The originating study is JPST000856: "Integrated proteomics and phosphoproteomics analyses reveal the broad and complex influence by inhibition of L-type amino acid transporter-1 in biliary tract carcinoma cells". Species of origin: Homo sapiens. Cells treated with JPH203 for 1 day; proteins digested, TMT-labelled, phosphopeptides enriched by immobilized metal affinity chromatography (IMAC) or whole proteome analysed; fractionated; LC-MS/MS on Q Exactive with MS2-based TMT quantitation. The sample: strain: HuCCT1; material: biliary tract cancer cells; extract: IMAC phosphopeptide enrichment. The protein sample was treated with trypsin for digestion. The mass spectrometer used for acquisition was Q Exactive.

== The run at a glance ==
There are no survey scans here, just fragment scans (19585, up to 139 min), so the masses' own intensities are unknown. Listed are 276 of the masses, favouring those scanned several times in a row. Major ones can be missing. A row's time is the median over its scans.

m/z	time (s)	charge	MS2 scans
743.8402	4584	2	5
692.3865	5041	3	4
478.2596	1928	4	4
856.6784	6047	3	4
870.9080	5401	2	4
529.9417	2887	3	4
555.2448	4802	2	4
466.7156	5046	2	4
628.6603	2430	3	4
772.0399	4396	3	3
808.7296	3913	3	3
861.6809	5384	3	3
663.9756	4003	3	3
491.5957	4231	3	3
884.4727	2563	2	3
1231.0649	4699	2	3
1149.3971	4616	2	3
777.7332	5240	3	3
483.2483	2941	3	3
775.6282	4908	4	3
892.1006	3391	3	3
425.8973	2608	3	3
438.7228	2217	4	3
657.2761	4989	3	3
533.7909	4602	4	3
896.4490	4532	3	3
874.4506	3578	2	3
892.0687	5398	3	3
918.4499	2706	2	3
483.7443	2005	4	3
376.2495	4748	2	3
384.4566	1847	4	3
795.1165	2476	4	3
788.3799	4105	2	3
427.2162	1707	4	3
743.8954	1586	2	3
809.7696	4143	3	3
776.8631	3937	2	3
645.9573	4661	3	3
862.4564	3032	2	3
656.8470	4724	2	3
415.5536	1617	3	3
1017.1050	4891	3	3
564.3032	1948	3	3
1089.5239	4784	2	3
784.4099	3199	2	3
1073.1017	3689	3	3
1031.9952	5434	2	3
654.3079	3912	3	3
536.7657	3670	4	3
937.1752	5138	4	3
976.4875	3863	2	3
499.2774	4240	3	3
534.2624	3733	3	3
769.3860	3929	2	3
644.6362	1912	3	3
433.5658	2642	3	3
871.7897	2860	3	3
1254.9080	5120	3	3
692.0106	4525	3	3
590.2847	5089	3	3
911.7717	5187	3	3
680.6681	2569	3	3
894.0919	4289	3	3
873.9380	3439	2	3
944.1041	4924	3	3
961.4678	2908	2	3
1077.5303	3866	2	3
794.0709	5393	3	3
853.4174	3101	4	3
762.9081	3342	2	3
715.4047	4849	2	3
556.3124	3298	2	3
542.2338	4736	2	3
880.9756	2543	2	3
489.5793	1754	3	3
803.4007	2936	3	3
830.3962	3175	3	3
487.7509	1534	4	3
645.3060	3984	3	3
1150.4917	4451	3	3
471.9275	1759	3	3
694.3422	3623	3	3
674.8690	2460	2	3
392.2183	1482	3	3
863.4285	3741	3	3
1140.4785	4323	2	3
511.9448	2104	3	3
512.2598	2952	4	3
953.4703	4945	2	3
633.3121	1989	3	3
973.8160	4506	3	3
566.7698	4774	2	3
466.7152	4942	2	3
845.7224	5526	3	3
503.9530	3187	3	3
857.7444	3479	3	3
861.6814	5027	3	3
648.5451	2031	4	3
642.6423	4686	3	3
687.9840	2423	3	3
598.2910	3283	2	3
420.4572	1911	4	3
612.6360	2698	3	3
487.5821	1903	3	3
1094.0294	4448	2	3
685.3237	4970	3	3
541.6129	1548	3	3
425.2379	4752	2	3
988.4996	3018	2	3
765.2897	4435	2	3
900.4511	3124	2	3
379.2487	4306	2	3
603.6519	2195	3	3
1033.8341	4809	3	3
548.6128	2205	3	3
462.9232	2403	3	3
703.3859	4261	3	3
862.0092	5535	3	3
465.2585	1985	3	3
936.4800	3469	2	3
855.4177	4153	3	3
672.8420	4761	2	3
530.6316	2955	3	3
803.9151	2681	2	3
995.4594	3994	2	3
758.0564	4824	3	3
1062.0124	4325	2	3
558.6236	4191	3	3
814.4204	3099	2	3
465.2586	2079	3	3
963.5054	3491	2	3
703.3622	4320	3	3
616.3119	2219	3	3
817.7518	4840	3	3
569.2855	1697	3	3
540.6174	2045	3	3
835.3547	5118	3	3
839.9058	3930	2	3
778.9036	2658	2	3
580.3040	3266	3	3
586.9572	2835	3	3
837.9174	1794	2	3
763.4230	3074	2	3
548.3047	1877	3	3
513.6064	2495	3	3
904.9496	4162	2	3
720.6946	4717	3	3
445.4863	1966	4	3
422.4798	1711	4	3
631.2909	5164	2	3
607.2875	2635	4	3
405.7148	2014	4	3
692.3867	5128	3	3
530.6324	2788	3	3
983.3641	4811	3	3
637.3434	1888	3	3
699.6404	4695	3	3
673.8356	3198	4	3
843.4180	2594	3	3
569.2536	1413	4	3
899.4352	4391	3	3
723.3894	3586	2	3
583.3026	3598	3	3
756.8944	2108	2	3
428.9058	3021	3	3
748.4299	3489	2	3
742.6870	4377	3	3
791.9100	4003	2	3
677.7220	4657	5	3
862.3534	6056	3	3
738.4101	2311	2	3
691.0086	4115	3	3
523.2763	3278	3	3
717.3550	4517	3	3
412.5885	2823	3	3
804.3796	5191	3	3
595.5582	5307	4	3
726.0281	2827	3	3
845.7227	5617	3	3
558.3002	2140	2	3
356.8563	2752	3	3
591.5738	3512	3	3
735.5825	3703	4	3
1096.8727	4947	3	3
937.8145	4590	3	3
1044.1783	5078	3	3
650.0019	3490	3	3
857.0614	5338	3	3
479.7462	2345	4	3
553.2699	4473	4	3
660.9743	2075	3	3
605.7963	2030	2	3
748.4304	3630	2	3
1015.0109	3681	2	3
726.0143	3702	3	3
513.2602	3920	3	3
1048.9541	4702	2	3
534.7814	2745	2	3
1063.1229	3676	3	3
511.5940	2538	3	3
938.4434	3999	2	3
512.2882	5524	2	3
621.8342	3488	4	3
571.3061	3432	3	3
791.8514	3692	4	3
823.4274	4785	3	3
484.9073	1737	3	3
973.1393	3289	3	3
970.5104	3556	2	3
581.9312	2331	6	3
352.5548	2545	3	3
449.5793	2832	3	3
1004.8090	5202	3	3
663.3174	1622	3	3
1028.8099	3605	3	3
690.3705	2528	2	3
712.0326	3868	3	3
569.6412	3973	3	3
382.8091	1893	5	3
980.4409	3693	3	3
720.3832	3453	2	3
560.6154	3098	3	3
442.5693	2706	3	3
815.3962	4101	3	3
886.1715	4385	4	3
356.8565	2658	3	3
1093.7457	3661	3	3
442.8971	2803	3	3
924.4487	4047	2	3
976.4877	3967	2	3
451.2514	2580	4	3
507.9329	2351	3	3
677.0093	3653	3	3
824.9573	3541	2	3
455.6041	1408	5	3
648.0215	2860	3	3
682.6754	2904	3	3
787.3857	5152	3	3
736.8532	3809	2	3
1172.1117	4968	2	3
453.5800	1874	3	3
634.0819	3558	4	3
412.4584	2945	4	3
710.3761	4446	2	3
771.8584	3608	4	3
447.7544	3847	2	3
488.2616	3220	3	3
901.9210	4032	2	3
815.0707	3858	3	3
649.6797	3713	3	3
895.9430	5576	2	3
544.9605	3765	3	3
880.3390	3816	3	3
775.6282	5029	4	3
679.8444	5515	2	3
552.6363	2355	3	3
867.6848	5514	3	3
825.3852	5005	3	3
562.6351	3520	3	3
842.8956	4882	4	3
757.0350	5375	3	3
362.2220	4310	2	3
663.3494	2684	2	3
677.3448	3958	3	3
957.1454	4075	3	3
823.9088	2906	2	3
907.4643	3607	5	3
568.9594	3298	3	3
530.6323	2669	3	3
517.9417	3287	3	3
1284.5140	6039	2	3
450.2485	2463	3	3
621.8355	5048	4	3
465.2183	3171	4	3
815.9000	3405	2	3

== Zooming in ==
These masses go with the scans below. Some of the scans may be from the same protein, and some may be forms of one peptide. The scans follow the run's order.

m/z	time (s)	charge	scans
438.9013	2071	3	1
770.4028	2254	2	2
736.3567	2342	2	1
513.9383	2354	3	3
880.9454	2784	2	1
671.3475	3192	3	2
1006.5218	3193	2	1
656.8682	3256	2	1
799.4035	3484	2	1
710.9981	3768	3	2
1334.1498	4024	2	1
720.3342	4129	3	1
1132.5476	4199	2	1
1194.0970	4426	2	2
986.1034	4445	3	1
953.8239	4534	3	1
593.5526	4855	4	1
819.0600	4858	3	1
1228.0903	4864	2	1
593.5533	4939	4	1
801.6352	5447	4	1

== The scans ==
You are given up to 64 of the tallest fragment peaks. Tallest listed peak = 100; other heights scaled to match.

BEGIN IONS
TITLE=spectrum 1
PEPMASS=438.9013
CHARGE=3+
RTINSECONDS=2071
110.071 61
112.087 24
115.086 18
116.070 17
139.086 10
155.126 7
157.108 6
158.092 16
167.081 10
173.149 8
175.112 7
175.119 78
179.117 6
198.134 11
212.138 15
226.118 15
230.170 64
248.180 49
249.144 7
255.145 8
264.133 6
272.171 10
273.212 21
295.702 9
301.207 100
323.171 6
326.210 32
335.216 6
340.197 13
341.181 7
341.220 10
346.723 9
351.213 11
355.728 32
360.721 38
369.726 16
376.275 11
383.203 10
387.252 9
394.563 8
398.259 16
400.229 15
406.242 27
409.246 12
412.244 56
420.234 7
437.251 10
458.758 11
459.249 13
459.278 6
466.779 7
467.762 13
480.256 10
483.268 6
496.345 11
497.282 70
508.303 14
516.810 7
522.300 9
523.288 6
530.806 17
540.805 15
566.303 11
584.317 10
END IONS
Peak labels:
b1 301.21
y1 175.12
y4 497.28
tag ion 230.17
b5-H3PO4(2+) 360.72
b4(2+) 326.21
parent-H3PO4(3+) 406.24
imm(R-NH3) 112.09
a1 273.21
y1-NH3 158.09
b2 398.26
internal PQ 226.12
y3 400.23
b6-H3PO4(2+) 409.25
y5-H3PO4 566.30
y8-H3PO4(2+) 458.76
internal PPR 351.21
y3-NH3 383.20
y4-NH3 480.26
y4(2+) 249.14
internal PPQ 323.17
y1-H2O 157.11
First choice: [TMT6plex]-APPRS[Phospho]PPQR [99%]

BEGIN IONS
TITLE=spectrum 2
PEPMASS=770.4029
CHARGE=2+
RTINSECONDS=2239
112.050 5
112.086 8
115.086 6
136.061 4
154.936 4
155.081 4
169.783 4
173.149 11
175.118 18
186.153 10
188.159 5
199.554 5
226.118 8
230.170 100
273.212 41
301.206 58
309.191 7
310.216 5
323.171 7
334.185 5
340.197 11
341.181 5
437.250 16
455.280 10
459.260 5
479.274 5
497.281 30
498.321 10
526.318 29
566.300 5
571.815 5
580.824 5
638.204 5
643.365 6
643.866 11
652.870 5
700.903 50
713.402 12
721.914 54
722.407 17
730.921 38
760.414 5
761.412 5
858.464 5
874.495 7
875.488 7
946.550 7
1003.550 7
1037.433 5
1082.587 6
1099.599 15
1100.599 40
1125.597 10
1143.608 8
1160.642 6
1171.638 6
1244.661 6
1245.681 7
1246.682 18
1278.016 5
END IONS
Relative to scan 1, the neutral mass is about 225.11 Da heavier. The peaks in common include scan 1's b1, y1 and y4.
Peak labels:
tag ion 230.17
b1 301.21
a1 273.21
y4 497.28
b4 526.32
y1 175.12
y6-H3PO4 722.41
b3 455.28
a4 498.32
internal PGA 226.12
imm(R-NH3) 112.09
internal PPQ 323.17
y4-H2O 479.27
y5-H3PO4 566.30
First choice: [TMT6plex]-APGAPPRS[Phospho]PPQR [99%]

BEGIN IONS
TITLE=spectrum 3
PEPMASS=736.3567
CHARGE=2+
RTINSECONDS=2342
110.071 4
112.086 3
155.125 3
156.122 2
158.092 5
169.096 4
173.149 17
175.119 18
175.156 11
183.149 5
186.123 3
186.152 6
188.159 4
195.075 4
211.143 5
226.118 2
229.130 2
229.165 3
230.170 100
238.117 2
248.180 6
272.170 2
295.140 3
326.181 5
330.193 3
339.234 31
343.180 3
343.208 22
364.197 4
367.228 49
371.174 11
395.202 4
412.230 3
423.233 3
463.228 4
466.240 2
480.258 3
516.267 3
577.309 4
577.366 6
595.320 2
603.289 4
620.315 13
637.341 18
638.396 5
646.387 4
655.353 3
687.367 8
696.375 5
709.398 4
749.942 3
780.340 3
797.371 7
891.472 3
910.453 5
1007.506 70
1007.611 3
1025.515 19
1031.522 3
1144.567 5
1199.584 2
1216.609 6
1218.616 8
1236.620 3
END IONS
Peak labels:
tag ion 230.17
y10-H3PO4 1007.51
b1 367.23
a1 339.23
y3 343.21
y7-H3PO4 637.34
y1 175.12
internal PLC[Carbamidomethyl] 371.17
parent-H3PO4(2+) 687.37
y8-H3PO4 797.37
b3 577.37
internal PL 211.14
internal PL-CO 183.15
y9-H3PO4 910.45
y1-NH3 158.09
y3-NH3 326.18
internal PA 169.10
imm(H) 110.07
imm(R-NH3) 112.09
b8-H3PO4 1031.52
b6 891.47
b8-H3PO4(2+) 516.27
y4-H3PO4 412.23
internal PGA 226.12
y2-NH3 229.13
First choice: [TMT6plex]-HPLC[Carbamidomethyl]PGAS[Phospho]PAR [99%]

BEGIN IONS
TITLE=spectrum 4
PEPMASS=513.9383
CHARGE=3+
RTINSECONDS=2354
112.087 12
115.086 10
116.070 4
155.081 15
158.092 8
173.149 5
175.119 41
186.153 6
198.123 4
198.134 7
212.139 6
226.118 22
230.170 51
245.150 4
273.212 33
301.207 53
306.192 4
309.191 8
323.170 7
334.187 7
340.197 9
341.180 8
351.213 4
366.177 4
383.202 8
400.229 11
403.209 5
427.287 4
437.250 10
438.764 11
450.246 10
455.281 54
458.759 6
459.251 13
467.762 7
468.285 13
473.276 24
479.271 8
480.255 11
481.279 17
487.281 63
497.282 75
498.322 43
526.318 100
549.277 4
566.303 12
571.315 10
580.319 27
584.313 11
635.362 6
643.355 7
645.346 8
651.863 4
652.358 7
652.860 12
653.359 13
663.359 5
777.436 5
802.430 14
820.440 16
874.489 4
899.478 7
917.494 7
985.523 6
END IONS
Same neutral mass as scan 2, at another charge, but 2 min later. Recurring here: that scan's b1, b3, b4, y1 and y4.
Peak labels:
b4 526.32
y4 497.28
b3 455.28
b1 301.21
tag ion 230.17
a4 498.32
y1 175.12
a1 273.21
b8-H3PO4(2+) 473.28
internal PQ 226.12
parent-H3PO4(3+) 481.28
internal PG 155.08
imm(R-NH3) 112.09
y5-H3PO4 566.30
b7(2+) 438.76
y4-NH3 480.26
y3 400.23
y11-H3PO4(2+) 571.32
y4-H2O 479.27
y3-NH3 383.20
y1-NH3 158.09
internal PPQ 323.17
y8-H3PO4(2+) 458.76
a3 427.29
internal PQ-CO 198.12
internal PPR 351.21
First choice: [TMT6plex]-APGAPPRS[Phospho]PPQR [99%]

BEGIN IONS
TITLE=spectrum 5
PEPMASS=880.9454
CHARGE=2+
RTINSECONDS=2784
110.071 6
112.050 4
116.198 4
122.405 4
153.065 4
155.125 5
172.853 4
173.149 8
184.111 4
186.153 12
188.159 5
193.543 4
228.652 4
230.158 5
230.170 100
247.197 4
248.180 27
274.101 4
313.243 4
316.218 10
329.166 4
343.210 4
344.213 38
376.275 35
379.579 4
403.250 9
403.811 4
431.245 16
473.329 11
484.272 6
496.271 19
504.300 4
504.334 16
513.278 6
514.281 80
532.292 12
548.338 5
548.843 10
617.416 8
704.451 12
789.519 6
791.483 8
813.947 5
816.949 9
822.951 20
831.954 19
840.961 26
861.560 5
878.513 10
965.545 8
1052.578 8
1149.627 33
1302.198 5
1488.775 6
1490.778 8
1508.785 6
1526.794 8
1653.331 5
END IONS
Peak labels:
tag ion 230.17
b3-H3PO4 514.28
b1 344.21
y1 376.28
y9 1149.63
parent-H3PO4(2+) 831.95
b2 431.25
y2 504.33
y4 704.45
y6 878.51
a1 316.22
a2 403.25
y3 617.42
y8 1052.58
y5 791.48
y7 965.55
First choice: [TMT6plex]-NST[Phospho]PSSSSSLQK[TMT6plex] [95%]

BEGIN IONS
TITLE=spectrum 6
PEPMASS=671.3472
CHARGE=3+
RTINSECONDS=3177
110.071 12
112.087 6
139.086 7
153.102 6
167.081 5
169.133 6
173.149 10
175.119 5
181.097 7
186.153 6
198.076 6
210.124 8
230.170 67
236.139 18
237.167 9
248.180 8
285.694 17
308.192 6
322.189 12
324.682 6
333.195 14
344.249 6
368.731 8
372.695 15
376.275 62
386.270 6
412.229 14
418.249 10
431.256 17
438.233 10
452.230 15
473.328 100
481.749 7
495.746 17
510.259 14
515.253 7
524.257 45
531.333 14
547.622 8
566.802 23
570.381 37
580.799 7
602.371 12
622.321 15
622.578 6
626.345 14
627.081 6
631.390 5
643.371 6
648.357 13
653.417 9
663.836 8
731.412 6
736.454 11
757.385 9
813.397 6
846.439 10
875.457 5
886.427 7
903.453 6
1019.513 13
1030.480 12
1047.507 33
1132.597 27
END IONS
Peak labels:
y2 473.33
tag ion 230.17
y1 376.28
b7(2+) 524.26
y3 570.38
b7 1047.51
y3(2+) 285.69
b6(2+) 495.75
b9-H2O(2+) 622.32
b5(2+) 452.23
b3-NH3 626.35
a7 1019.51
b7-NH3 1030.48
b3(2+) 322.19
y2(2+) 237.17
b4-NH3 757.39
y4-H3PO4 653.42
b8(2+) 580.80
b7-H2O(2+) 515.25
b5-NH3 886.43
b1 386.27
b5 903.45
imm(R-NH3) 112.09
b3 643.37
a5 875.46
First choice: [TMT6plex]-RQEMESGITT[Phospho]PPK[TMT6plex] [60%]; else [TMT6plex]-RQEMESGIT[Phospho]TPPK[TMT6plex] [40%]

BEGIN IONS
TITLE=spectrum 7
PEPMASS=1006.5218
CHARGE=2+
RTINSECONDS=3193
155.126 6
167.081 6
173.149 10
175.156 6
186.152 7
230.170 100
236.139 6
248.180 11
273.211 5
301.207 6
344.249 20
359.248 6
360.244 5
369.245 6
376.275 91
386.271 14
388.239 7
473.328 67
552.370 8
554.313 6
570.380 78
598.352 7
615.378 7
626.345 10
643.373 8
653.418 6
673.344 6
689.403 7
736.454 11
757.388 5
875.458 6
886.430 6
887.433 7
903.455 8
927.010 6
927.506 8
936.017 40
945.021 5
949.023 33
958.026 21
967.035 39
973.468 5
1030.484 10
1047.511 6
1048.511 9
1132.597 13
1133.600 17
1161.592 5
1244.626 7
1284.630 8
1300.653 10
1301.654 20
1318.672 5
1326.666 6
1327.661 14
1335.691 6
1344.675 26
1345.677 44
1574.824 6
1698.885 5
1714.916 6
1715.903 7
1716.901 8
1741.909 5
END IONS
Peak labels:
tag ion 230.17
y1 376.28
y3 570.38
y2 473.33
b10-H3PO4 1344.68
b1 386.27
b7-NH3 1030.48
b3-NH3 626.35
b3 643.37
b5 903.46
y3-H2O 552.37
a3 615.38
a5 875.46
b7 1047.51
b5-NH3 886.43
y1-NH3 359.25
y4-H3PO4 653.42
b6-NH3 973.47
b4-NH3 757.39
First choice: [TMT6plex]-RQEMESGITT[Phospho]PPK[TMT6plex] [95%]

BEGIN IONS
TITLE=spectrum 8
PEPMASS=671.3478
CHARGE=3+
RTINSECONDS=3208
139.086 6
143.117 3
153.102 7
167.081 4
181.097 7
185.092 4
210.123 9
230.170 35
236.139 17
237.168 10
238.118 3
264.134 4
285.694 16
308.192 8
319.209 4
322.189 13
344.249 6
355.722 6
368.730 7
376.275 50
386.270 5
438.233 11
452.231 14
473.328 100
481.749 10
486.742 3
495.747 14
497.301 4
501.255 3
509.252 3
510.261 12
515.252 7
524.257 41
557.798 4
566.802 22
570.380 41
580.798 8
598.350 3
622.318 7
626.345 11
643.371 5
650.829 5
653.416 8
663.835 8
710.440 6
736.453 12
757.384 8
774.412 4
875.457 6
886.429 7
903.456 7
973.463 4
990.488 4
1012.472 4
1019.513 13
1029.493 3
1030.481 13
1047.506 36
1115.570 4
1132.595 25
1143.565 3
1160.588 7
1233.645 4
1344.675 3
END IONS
The same neutral mass as scan 7, at another charge and at about the same time. A modification may sit on another residue here, which would move the fragments between the two sites. Shared peaks include that scan's b1, b3, b5, b7, y1, y2 and y3.
Peak labels:
y2 473.33
y1 376.28
b7(2+) 524.26
y3 570.38
b7 1047.51
tag ion 230.17
a8 1132.60
y3(2+) 285.69
b6(2+) 495.75
b5(2+) 452.23
b3(2+) 322.19
b7-NH3 1030.48
a7 1019.51
b3-NH3 626.35
y2(2+) 237.17
b4-NH3 757.38
b8(2+) 580.80
y4-H2O 653.42
b7-H2O(2+) 515.25
b9-H3PO4(2+) 622.32
b5-NH3 886.43
b5 903.46
b8 1160.59
a5 875.46
b3 643.37
b1 386.27
b6-NH3 973.46
b2-NH3 497.30
b4 774.41
b6 990.49
b8-NH3 1143.57
b10-H3PO4 1344.68
b7-H2O 1029.49
b6-H2O(2+) 486.74
First choice: [TMT6plex]-RQEMESGIT[Phospho]TPPK[TMT6plex] [50%]; else [TMT6plex]-RQEMESGITT[Phospho]PPK[TMT6plex] [45%]

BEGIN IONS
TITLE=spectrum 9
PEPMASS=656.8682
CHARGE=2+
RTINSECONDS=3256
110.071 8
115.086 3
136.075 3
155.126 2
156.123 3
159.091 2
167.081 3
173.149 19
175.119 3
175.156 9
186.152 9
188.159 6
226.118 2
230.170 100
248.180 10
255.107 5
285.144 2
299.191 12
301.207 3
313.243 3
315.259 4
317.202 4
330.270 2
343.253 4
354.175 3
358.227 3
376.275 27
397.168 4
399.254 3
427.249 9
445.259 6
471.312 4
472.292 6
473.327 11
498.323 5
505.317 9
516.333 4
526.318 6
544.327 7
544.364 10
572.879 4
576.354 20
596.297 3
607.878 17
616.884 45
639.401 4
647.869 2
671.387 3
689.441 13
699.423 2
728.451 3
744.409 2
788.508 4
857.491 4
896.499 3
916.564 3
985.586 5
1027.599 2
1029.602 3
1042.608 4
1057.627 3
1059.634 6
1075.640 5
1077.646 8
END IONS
Peak labels:
tag ion 230.17
y1 376.28
y3 576.35
parent-H3PO4(2+) 607.88
y4 689.44
b2-H3PO4 427.25
y2 505.32
b3-H3PO4 526.32
b4-H3PO4 639.40
y5 788.51
b1 397.17
a3 596.30
y6 916.56
First choice: [TMT6plex]-S[Phospho]QVIAEK[TMT6plex] [99%]

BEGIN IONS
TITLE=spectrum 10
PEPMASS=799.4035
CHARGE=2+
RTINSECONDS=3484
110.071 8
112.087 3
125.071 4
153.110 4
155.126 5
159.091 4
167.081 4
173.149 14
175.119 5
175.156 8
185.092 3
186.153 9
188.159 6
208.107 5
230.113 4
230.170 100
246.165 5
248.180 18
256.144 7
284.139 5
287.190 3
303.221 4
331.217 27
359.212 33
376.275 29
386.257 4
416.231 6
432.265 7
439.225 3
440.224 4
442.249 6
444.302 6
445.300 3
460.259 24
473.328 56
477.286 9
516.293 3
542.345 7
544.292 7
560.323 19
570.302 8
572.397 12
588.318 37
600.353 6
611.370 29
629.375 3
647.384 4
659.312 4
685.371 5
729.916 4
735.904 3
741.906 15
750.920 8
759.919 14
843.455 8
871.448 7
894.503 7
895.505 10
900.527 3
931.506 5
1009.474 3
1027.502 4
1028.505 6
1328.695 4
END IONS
Peak labels:
tag ion 230.17
y2 473.33
b3 588.32
b1 359.21
y1 376.28
a1 331.22
b2 460.26
a3 560.32
a5 843.46
b3-H2O 570.30
y3-H3PO4 542.35
b5 871.45
internal PW-CO 256.14
a2 432.27
b2-H2O 442.25
b4 685.37
internal PW 284.14
imm(W) 159.09
b7-H3PO4 1027.50
internal TQ 230.11
y4-H3PO4 629.38
First choice: [TMT6plex]-ETQPWSS[Phospho]PK[TMT6plex] [95%]; else [TMT6plex]-ETQPWS[Phospho]SPK[TMT6plex] [5%]

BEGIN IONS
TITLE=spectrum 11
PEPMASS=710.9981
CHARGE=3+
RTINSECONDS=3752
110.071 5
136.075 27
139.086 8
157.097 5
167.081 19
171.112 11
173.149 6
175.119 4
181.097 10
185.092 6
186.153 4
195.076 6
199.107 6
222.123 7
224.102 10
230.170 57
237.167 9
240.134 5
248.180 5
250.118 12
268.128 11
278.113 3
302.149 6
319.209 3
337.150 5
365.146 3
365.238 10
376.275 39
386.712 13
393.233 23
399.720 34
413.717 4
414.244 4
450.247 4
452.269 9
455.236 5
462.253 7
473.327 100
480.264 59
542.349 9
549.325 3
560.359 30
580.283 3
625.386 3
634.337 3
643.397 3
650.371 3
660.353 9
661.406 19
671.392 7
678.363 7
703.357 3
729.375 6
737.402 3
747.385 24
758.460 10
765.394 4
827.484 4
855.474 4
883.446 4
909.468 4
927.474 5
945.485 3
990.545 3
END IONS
Peak labels:
y2 473.33
b2 480.26
tag ion 230.17
y1 376.28
y3 560.36
imm(Y) 136.08
b5-H2O 747.39
b1 393.23
internal SP-H2O 167.08
y4 661.41
internal PT-CO 171.11
y5 758.46
internal PT-H2O 181.10
a1 365.24
a2 452.27
y3-H2O 542.35
b4-H2O 660.35
y2(2+) 237.17
b4 678.36
b2-H2O 462.25
internal SP 185.09
internal PT 199.11
internal SP-CO 157.10
y6-H3PO4 827.48
b5 765.39
y6-H3PO4(2+) 414.24
y4-H2O 643.40
y7-H3PO4 990.55
a4 650.37
a3 549.33
a5 737.40
b7-H3PO4 945.49
First choice: [TMT6plex]-YSPTSPT[Phospho]YS[Phospho]PTSPK[TMT6plex] [55%]; else [TMT6plex]-YSPTS[Phospho]PTYS[Phospho]PTSPK[TMT6plex] [40%]

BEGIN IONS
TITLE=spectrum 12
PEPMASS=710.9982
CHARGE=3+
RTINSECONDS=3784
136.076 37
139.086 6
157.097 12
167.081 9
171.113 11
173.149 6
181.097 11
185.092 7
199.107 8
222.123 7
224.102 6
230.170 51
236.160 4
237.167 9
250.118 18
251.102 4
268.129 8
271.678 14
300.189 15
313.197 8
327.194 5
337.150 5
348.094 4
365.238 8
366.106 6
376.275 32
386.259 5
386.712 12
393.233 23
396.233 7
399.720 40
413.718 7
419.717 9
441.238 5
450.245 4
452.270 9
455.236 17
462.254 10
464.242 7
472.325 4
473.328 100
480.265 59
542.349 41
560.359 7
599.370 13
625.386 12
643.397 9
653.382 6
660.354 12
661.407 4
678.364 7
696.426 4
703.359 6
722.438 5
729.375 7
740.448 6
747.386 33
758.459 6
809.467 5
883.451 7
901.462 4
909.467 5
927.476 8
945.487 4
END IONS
Peak labels:
y2 473.33
b2 480.27
tag ion 230.17
y3-H2O 542.35
imm(Y) 136.08
b5-H3PO4 747.39
y1 376.28
b1 393.23
y3-H2O(2+) 271.68
internal SP-CO 157.10
b4-H2O 660.35
internal PT-CO 171.11
internal PT-H2O 181.10
b2-H2O 462.25
a2 452.27
y2(2+) 237.17
y4-H2O 643.40
internal SP-H2O 167.08
internal PT 199.11
a1 365.24
internal SP 185.09
y3 560.36
b4 678.36
y5 758.46
y5-H2O 740.45
internal PTS[Phospho] 366.11
y4 661.41
internal PTS[Phospho]-H2O 348.09
b7-H3PO4 945.49
First choice: [TMT6plex]-YSPTS[Phospho]PTYS[Phospho]PTSPK[TMT6plex] [65%]; else [TMT6plex]-YSPTS[Phospho]PTYSPTS[Phospho]PK[TMT6plex] [10%]; else [TMT6plex]-YSPTSPT[Phospho]YS[Phospho]PTSPK[TMT6plex] [5%]

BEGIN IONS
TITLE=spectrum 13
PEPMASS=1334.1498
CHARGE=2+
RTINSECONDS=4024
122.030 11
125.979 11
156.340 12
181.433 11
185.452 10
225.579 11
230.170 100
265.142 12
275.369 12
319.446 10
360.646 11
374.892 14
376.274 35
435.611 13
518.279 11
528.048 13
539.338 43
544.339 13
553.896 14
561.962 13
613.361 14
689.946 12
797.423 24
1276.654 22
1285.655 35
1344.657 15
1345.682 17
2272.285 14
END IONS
Peak labels: none made
First choice: no confident match

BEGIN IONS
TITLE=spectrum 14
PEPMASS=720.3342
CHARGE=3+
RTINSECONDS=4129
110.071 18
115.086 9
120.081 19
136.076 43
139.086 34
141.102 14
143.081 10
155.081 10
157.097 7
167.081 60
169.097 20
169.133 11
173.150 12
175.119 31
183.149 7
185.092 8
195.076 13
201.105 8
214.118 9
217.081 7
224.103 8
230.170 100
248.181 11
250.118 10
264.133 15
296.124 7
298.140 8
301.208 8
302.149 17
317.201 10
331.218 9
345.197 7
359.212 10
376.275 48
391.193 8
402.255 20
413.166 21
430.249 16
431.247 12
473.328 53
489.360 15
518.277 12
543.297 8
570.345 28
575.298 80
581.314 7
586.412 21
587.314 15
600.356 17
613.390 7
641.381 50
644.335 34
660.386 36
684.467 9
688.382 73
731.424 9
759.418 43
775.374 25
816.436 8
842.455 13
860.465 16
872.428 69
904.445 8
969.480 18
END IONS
Peak labels:
tag ion 230.17
b4 575.30
b5 688.38
y8 872.43
imm(Y) 136.08
b6 759.42
a5 660.39
y6 644.34
y1 175.12
y7 775.37
y9 969.48
b7 860.47
y5 587.31
b7-H2O 842.46
b3 518.28
b2 431.25
b1 317.20
a6 731.42
y3 391.19
First choice: [TMT6plex]-SNSGLATYS[Phospho]PPMGPVSER [80%]; else [TMT6plex]-SNSGLATY[Phospho]SPPMGPVSER [20%]

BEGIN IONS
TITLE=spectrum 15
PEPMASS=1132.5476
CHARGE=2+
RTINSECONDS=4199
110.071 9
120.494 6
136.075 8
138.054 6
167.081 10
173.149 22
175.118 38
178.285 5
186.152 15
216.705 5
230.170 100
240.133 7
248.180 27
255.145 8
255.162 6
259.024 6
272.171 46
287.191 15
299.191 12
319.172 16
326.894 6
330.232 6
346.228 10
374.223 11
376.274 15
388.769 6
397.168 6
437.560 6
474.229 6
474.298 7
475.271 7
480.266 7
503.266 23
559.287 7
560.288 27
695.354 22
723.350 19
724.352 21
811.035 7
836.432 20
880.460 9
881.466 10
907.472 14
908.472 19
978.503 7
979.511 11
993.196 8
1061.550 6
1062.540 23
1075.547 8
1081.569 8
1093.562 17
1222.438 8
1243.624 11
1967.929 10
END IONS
Peak labels:
tag ion 230.17
y2 272.17
y1 175.12
b4 560.29
b3 503.27
a5 695.35
b6 836.43
b5 723.35
b1 287.19
b7 907.47
b2 374.22
a2 346.23
y2-NH3 255.15
imm(Y) 136.08
a3 475.27
b8 978.50
b9-H2O 1061.55
First choice: [TMT6plex]-GSEGYLAATYPTVGQTS[Phospho]PR [75%]; else [TMT6plex]-GSEGYLAAT[Phospho]YPTVGQTSPR [10%]; else [TMT6plex]-GSEGYLAATYPT[Phospho]VGQTSPR [10%]; else [TMT6plex]-GSEGYLAATYPTVGQT[Phospho]SPR [5%]

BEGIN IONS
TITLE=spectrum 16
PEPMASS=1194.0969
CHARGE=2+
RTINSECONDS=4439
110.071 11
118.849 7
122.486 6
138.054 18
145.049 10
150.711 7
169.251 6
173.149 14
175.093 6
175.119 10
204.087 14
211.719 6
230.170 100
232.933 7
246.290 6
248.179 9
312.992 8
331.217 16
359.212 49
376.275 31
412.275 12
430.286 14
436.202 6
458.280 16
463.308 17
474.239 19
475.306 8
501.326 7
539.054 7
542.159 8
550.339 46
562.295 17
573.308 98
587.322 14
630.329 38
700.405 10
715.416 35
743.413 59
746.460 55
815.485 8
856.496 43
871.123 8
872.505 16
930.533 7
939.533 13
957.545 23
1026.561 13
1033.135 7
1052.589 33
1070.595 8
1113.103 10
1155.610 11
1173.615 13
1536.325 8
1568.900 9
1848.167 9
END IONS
Peak labels:
tag ion 230.17
b3 573.31
b5 743.41
y5 746.46
b1 359.21
y3 550.34
b6 856.50
b4 630.33
a5 715.42
y1 376.28
b7 957.55
y2 463.31
y7-H3PO4 872.51
a1 331.22
b2 458.28
a2 430.29
b9 1173.62
b7-H2O 939.53
b8-H2O 1026.56
b9-H2O 1155.61
y6-H3PO4 815.49
First choice: [TMT6plex]-EVDGLLTSEPM[Oxidation]GS[Phospho]PVSSK[TMT6plex] [99%]

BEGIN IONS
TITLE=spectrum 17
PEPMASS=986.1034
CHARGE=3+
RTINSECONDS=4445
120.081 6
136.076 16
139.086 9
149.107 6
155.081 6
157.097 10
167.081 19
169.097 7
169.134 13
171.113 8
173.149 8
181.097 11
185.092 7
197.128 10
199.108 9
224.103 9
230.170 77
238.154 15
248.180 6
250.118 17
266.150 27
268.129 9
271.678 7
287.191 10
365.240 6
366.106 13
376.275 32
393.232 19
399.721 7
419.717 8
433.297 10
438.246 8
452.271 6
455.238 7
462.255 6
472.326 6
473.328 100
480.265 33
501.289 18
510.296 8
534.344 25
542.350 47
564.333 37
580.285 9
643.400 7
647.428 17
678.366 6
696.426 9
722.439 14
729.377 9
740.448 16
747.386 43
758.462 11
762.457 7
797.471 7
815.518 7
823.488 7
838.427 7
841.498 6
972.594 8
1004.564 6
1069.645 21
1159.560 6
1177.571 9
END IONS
Peak labels:
y2 473.33
tag ion 230.17
y3-H3PO4 542.35
b5-H3PO4 747.39
b2 480.27
y1 376.28
b1 393.23
y5-H3PO4 740.45
imm(Y) 136.08
internal PTS[Phospho] 366.11
y5(2+) 419.72
y5 838.43
y4-H3PO4 643.40
y3-H3PO4(2+) 271.68
y6-H3PO4 841.50
b2-H2O 462.26
y7-H3PO4 1004.56
b4 678.37
a1 365.24
a2 452.27
First choice: [TMT6plex]-YSPTS[Phospho]PT[Phospho]YSPTSPVYTPTS[Phospho]PK[TMT6plex] [95%]

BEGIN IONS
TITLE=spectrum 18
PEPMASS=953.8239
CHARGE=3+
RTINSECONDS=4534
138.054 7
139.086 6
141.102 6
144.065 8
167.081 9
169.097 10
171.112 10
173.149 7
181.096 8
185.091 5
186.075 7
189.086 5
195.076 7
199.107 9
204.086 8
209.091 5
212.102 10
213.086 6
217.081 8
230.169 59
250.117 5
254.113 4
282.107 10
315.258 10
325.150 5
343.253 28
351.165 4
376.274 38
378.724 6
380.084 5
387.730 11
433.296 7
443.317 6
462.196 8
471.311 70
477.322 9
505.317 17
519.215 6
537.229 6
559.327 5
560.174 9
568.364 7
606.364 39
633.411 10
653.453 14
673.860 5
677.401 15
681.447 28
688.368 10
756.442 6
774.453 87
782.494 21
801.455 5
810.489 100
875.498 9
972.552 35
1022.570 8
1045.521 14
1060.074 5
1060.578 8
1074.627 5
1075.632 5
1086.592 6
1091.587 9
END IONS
Peak labels:
b5 810.49
y5 774.45
b2 471.31
tag ion 230.17
y3 606.36
y1 376.27
y7 972.55
b4 681.45
b1 343.25
a5 782.49
y2 505.32
y4 677.40
a4 653.45
y5(2+) 387.73
a1 315.26
internal GL 171.11
internal PA 169.10
internal NP 212.10
y6 875.50
internal PT 199.11
b8-H3PO4 1091.59
b7 1022.57
internal PT-H2O 181.10
internal SE 217.08
b3 568.36
a2 443.32
y5-H2O(2+) 378.72
y5-H2O 756.44
internal PD 213.09
internal PA-CO 141.10
y8 1086.59
internal PDS[Phospho] 380.08
internal PD-CO 185.09
internal SE-CO 189.09
First choice: [TMT6plex]-IQPLEPDS[Phospho]PTGLSENPTPATEK[TMT6plex] [95%]

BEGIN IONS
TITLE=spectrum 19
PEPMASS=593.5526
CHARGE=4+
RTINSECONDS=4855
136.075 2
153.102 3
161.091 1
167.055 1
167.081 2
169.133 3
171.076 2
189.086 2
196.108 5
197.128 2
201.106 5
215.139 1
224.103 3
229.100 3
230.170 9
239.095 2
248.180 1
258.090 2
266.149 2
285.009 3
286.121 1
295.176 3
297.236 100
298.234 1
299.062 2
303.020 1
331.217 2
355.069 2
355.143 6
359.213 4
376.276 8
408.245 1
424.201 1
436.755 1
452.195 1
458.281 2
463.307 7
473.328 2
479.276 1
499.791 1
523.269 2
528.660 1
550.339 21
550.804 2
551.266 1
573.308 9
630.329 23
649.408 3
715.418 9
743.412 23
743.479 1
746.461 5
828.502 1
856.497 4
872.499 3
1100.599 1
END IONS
Compared with scan 16, this peptide measures about 16.00 Da lighter. The peaks in common include scan 16's b3, b4, b5, b6, y1, y2, y3 and y5.
Peak labels:
b5 743.41
b4 630.33
y3 550.34
b3 573.31
a5 715.42
tag ion 230.17
y1 376.28
y2 463.31
y5 746.46
b1 359.21
b6 856.50
y7-H3PO4 872.50
y4 649.41
b2 458.28
y9-H3PO4(2+) 550.80
a1 331.22
y8(2+) 551.27
y7-H3PO4(2+) 436.76
a6 828.50
y9-H3PO4 1100.60
y6-H3PO4(2+) 408.25
internal PMG 286.12
First choice: [TMT6plex]-EVDGLLTSEPMGS[Phospho]PVSSK[TMT6plex] [99%]

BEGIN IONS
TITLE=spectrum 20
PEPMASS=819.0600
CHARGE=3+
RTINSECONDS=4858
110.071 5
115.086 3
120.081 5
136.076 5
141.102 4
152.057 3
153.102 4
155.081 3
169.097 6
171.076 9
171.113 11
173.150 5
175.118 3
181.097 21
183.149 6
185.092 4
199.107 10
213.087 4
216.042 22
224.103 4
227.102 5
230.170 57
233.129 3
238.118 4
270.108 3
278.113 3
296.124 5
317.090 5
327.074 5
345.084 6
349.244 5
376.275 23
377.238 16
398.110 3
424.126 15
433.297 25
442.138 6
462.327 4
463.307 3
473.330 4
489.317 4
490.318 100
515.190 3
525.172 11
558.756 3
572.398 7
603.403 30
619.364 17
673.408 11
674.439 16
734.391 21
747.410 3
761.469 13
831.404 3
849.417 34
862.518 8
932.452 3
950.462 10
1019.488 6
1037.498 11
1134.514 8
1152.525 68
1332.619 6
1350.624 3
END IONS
Peak labels:
b2 490.32
b8 1152.53
tag ion 230.17
b5 849.42
y4 603.40
y2 433.30
y1 376.28
imm(Y(ph)) 216.04
b4 734.39
internal PT-H2O 181.10
b3 619.36
b1 377.24
y5 674.44
internal PTY[Phospho]-H2O 424.13
y6 761.47
internal LG 171.11
b7 1037.50
internal PT 199.11
b6 950.46
y7 862.52
b8-H2O 1134.51
b10-H2O 1332.62
b7-H2O 1019.49
internal TY[Phospho] 345.08
internal PTY[Phospho] 442.14
a1 349.24
internal TY[Phospho]-CO 317.09
internal TY[Phospho]-H2O 327.07
imm(Y) 136.08
imm(F) 120.08
a2 462.33
internal DP 213.09
internal DP-CO 185.09
b10 1350.62
b6-H2O 932.45
b5-H2O 831.40
First choice: [TMT6plex]-FLEDDTSDPTY[Phospho]TSALGGK[TMT6plex] [70%]; else [TMT6plex]-FLEDDTSDPT[Phospho]YTSALGGK[TMT6plex] [25%]

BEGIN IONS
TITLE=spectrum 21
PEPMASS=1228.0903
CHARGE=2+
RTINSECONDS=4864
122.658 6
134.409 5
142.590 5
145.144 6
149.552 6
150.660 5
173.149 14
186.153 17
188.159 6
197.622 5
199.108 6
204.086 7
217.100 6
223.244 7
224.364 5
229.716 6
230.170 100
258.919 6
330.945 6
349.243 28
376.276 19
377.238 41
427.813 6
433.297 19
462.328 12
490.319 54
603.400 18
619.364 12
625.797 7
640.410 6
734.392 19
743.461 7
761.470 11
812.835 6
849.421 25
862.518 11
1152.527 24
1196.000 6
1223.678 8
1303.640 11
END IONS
Peak labels:
tag ion 230.17
b2 490.32
b1 377.24
a1 349.24
b5 849.42
b8 1152.53
y1 376.28
b4 734.39
y2 433.30
y4 603.40
b3 619.36
a2 462.33
y10 1303.64
y7 862.52
y6 761.47
y6-H2O 743.46
internal PT 199.11
First choice: [TMT6plex]-FLEDDTSDPTY[Phospho]TSALGGK[TMT6plex] [65%]; else [TMT6plex]-FLEDDTSDPT[Phospho]YTSALGGK[TMT6plex] [20%]; else [TMT6plex]-FLEDDT[Phospho]SDPTYTSALGGK[TMT6plex] [5%]

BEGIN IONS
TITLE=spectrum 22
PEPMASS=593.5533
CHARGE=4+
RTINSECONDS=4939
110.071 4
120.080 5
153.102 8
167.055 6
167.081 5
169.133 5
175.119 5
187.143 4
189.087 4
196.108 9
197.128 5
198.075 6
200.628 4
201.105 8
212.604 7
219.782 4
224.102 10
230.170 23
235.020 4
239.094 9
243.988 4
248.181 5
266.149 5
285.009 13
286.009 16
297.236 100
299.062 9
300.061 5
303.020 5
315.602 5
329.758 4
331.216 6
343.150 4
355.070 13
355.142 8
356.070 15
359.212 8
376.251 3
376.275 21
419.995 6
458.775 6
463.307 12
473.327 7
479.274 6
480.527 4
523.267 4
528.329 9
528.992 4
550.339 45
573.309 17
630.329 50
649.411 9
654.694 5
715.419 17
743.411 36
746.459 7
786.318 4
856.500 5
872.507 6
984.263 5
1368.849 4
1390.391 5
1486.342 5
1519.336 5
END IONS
Same precursor as scan 19. Shared peaks include scan 19's b4, b5, b6, y1, y2, y3, y4 and y5.
Peak labels:
b4 630.33
y3 550.34
b5 743.41
tag ion 230.17
y1 376.28
b3 573.31
a5 715.42
internal MGS[Phospho] 356.07
y2 463.31
y4 649.41
b1 359.21
y5 746.46
a1 331.22
y7-H3PO4 872.51
b6 856.50
First choice: [TMT6plex]-EVDGLLTSEPMGS[Phospho]PVSSK[TMT6plex] [85%]; else [TMT6plex]-EVDGLLTS[Phospho]EPMGSPVSSK[TMT6plex] [15%]

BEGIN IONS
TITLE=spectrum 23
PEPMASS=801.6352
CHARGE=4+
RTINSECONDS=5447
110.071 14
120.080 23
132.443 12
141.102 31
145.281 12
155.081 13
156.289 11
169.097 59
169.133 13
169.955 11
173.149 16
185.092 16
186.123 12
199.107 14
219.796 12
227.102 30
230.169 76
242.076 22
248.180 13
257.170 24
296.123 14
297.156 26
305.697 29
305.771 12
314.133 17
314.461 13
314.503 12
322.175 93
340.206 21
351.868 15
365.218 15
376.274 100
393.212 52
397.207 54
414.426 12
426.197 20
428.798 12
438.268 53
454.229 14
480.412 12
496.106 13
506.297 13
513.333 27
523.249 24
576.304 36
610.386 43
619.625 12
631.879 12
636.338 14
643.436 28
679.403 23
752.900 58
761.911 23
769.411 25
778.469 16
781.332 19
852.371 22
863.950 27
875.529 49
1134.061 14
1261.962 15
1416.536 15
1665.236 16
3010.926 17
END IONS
Peak labels: none made
First choice: none found

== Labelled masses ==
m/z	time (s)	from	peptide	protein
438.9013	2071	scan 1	[TMT6plex]-APPRS[Phospho]PPQR	NHERF2
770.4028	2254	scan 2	[TMT6plex]-APGAPPRS[Phospho]PPQR	NHERF2
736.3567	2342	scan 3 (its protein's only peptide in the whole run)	[TMT6plex]-HPLC[Carbamidomethyl]PGAS[Phospho]PAR	ABTB2 (rests on one peptide)
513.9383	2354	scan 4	[TMT6plex]-APGAPPRS[Phospho]PPQR	NHERF2
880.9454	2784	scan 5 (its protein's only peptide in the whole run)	[TMT6plex]-NST[Phospho]PSSSSSLQK[TMT6plex]	SENP1 (rests on one peptide)
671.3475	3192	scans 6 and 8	[TMT6plex]-RQEMESGITT[Phospho]PPK[TMT6plex] (site uncertain)	NF1
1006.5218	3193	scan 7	[TMT6plex]-RQEMESGITT[Phospho]PPK[TMT6plex]	NF1
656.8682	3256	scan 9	[TMT6plex]-S[Phospho]QVIAEK[TMT6plex]	DOCK5
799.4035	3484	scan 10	[TMT6plex]-ETQPWSS[Phospho]PK[TMT6plex] (site uncertain)	NF1
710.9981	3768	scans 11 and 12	[TMT6plex]-YSPTS[Phospho]PTYS[Phospho]PTSPK[TMT6plex] (uncertain)	POLR2A, if the peptide is right
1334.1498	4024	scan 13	unknown	-
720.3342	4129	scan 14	[TMT6plex]-SNSGLATYS[Phospho]PPMGPVSER (site uncertain)	NF1
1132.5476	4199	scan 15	[TMT6plex]-GSEGYLAATYPTVGQTS[Phospho]PR (site uncertain)	NF1
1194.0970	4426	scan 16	[TMT6plex]-EVDGLLTSEPM[Oxidation]GS[Phospho]PVSSK[TMT6plex]	ATXN2L
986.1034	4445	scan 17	[TMT6plex]-YSPTS[Phospho]PT[Phospho]YSPTSPVYTPTS[Phospho]PK[TMT6plex]	POLR2A
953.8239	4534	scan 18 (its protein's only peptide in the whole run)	[TMT6plex]-IQPLEPDS[Phospho]PTGLSENPTPATEK[TMT6plex]	ZBTB21 (rests on one peptide)
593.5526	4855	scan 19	[TMT6plex]-EVDGLLTSEPMGS[Phospho]PVSSK[TMT6plex]	ATXN2L
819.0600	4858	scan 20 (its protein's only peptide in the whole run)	[TMT6plex]-FLEDDTSDPTY[Phospho]TSALGGK[TMT6plex] (site uncertain)	EPHB2 (rests on one peptide)
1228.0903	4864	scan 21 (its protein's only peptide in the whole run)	[TMT6plex]-FLEDDTSDPTY[Phospho]TSALGGK[TMT6plex] (site uncertain)	EPHB2 (rests on one peptide)
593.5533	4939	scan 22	[TMT6plex]-EVDGLLTSEPMGS[Phospho]PVSSK[TMT6plex] (site uncertain)	ATXN2L
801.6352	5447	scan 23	unknown	-

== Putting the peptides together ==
- Scans 1, 2 and 4: 2 peptides of Isoform 3 of Na(+)/H(+) exchange regulatory cofactor NHE-RF2 (NHERF2, Q15599-3). These scans cover residues 13-24 of its 226 residues.
- Scans 6, 7, 8, 10, 14 and 15: 4 peptides of Neurofibromin (NF1, P21359). These scans cover residues 856-873, 2490-2517 and 2556-2568 of its 2839 residues.
- Scans 11 and 17: 2 peptides of DNA-directed RNA polymerase II subunit RPB1 (POLR2A, P24928). These scans cover residues 1888-1922 of its 1970 residues. Scan 12 may belong here too.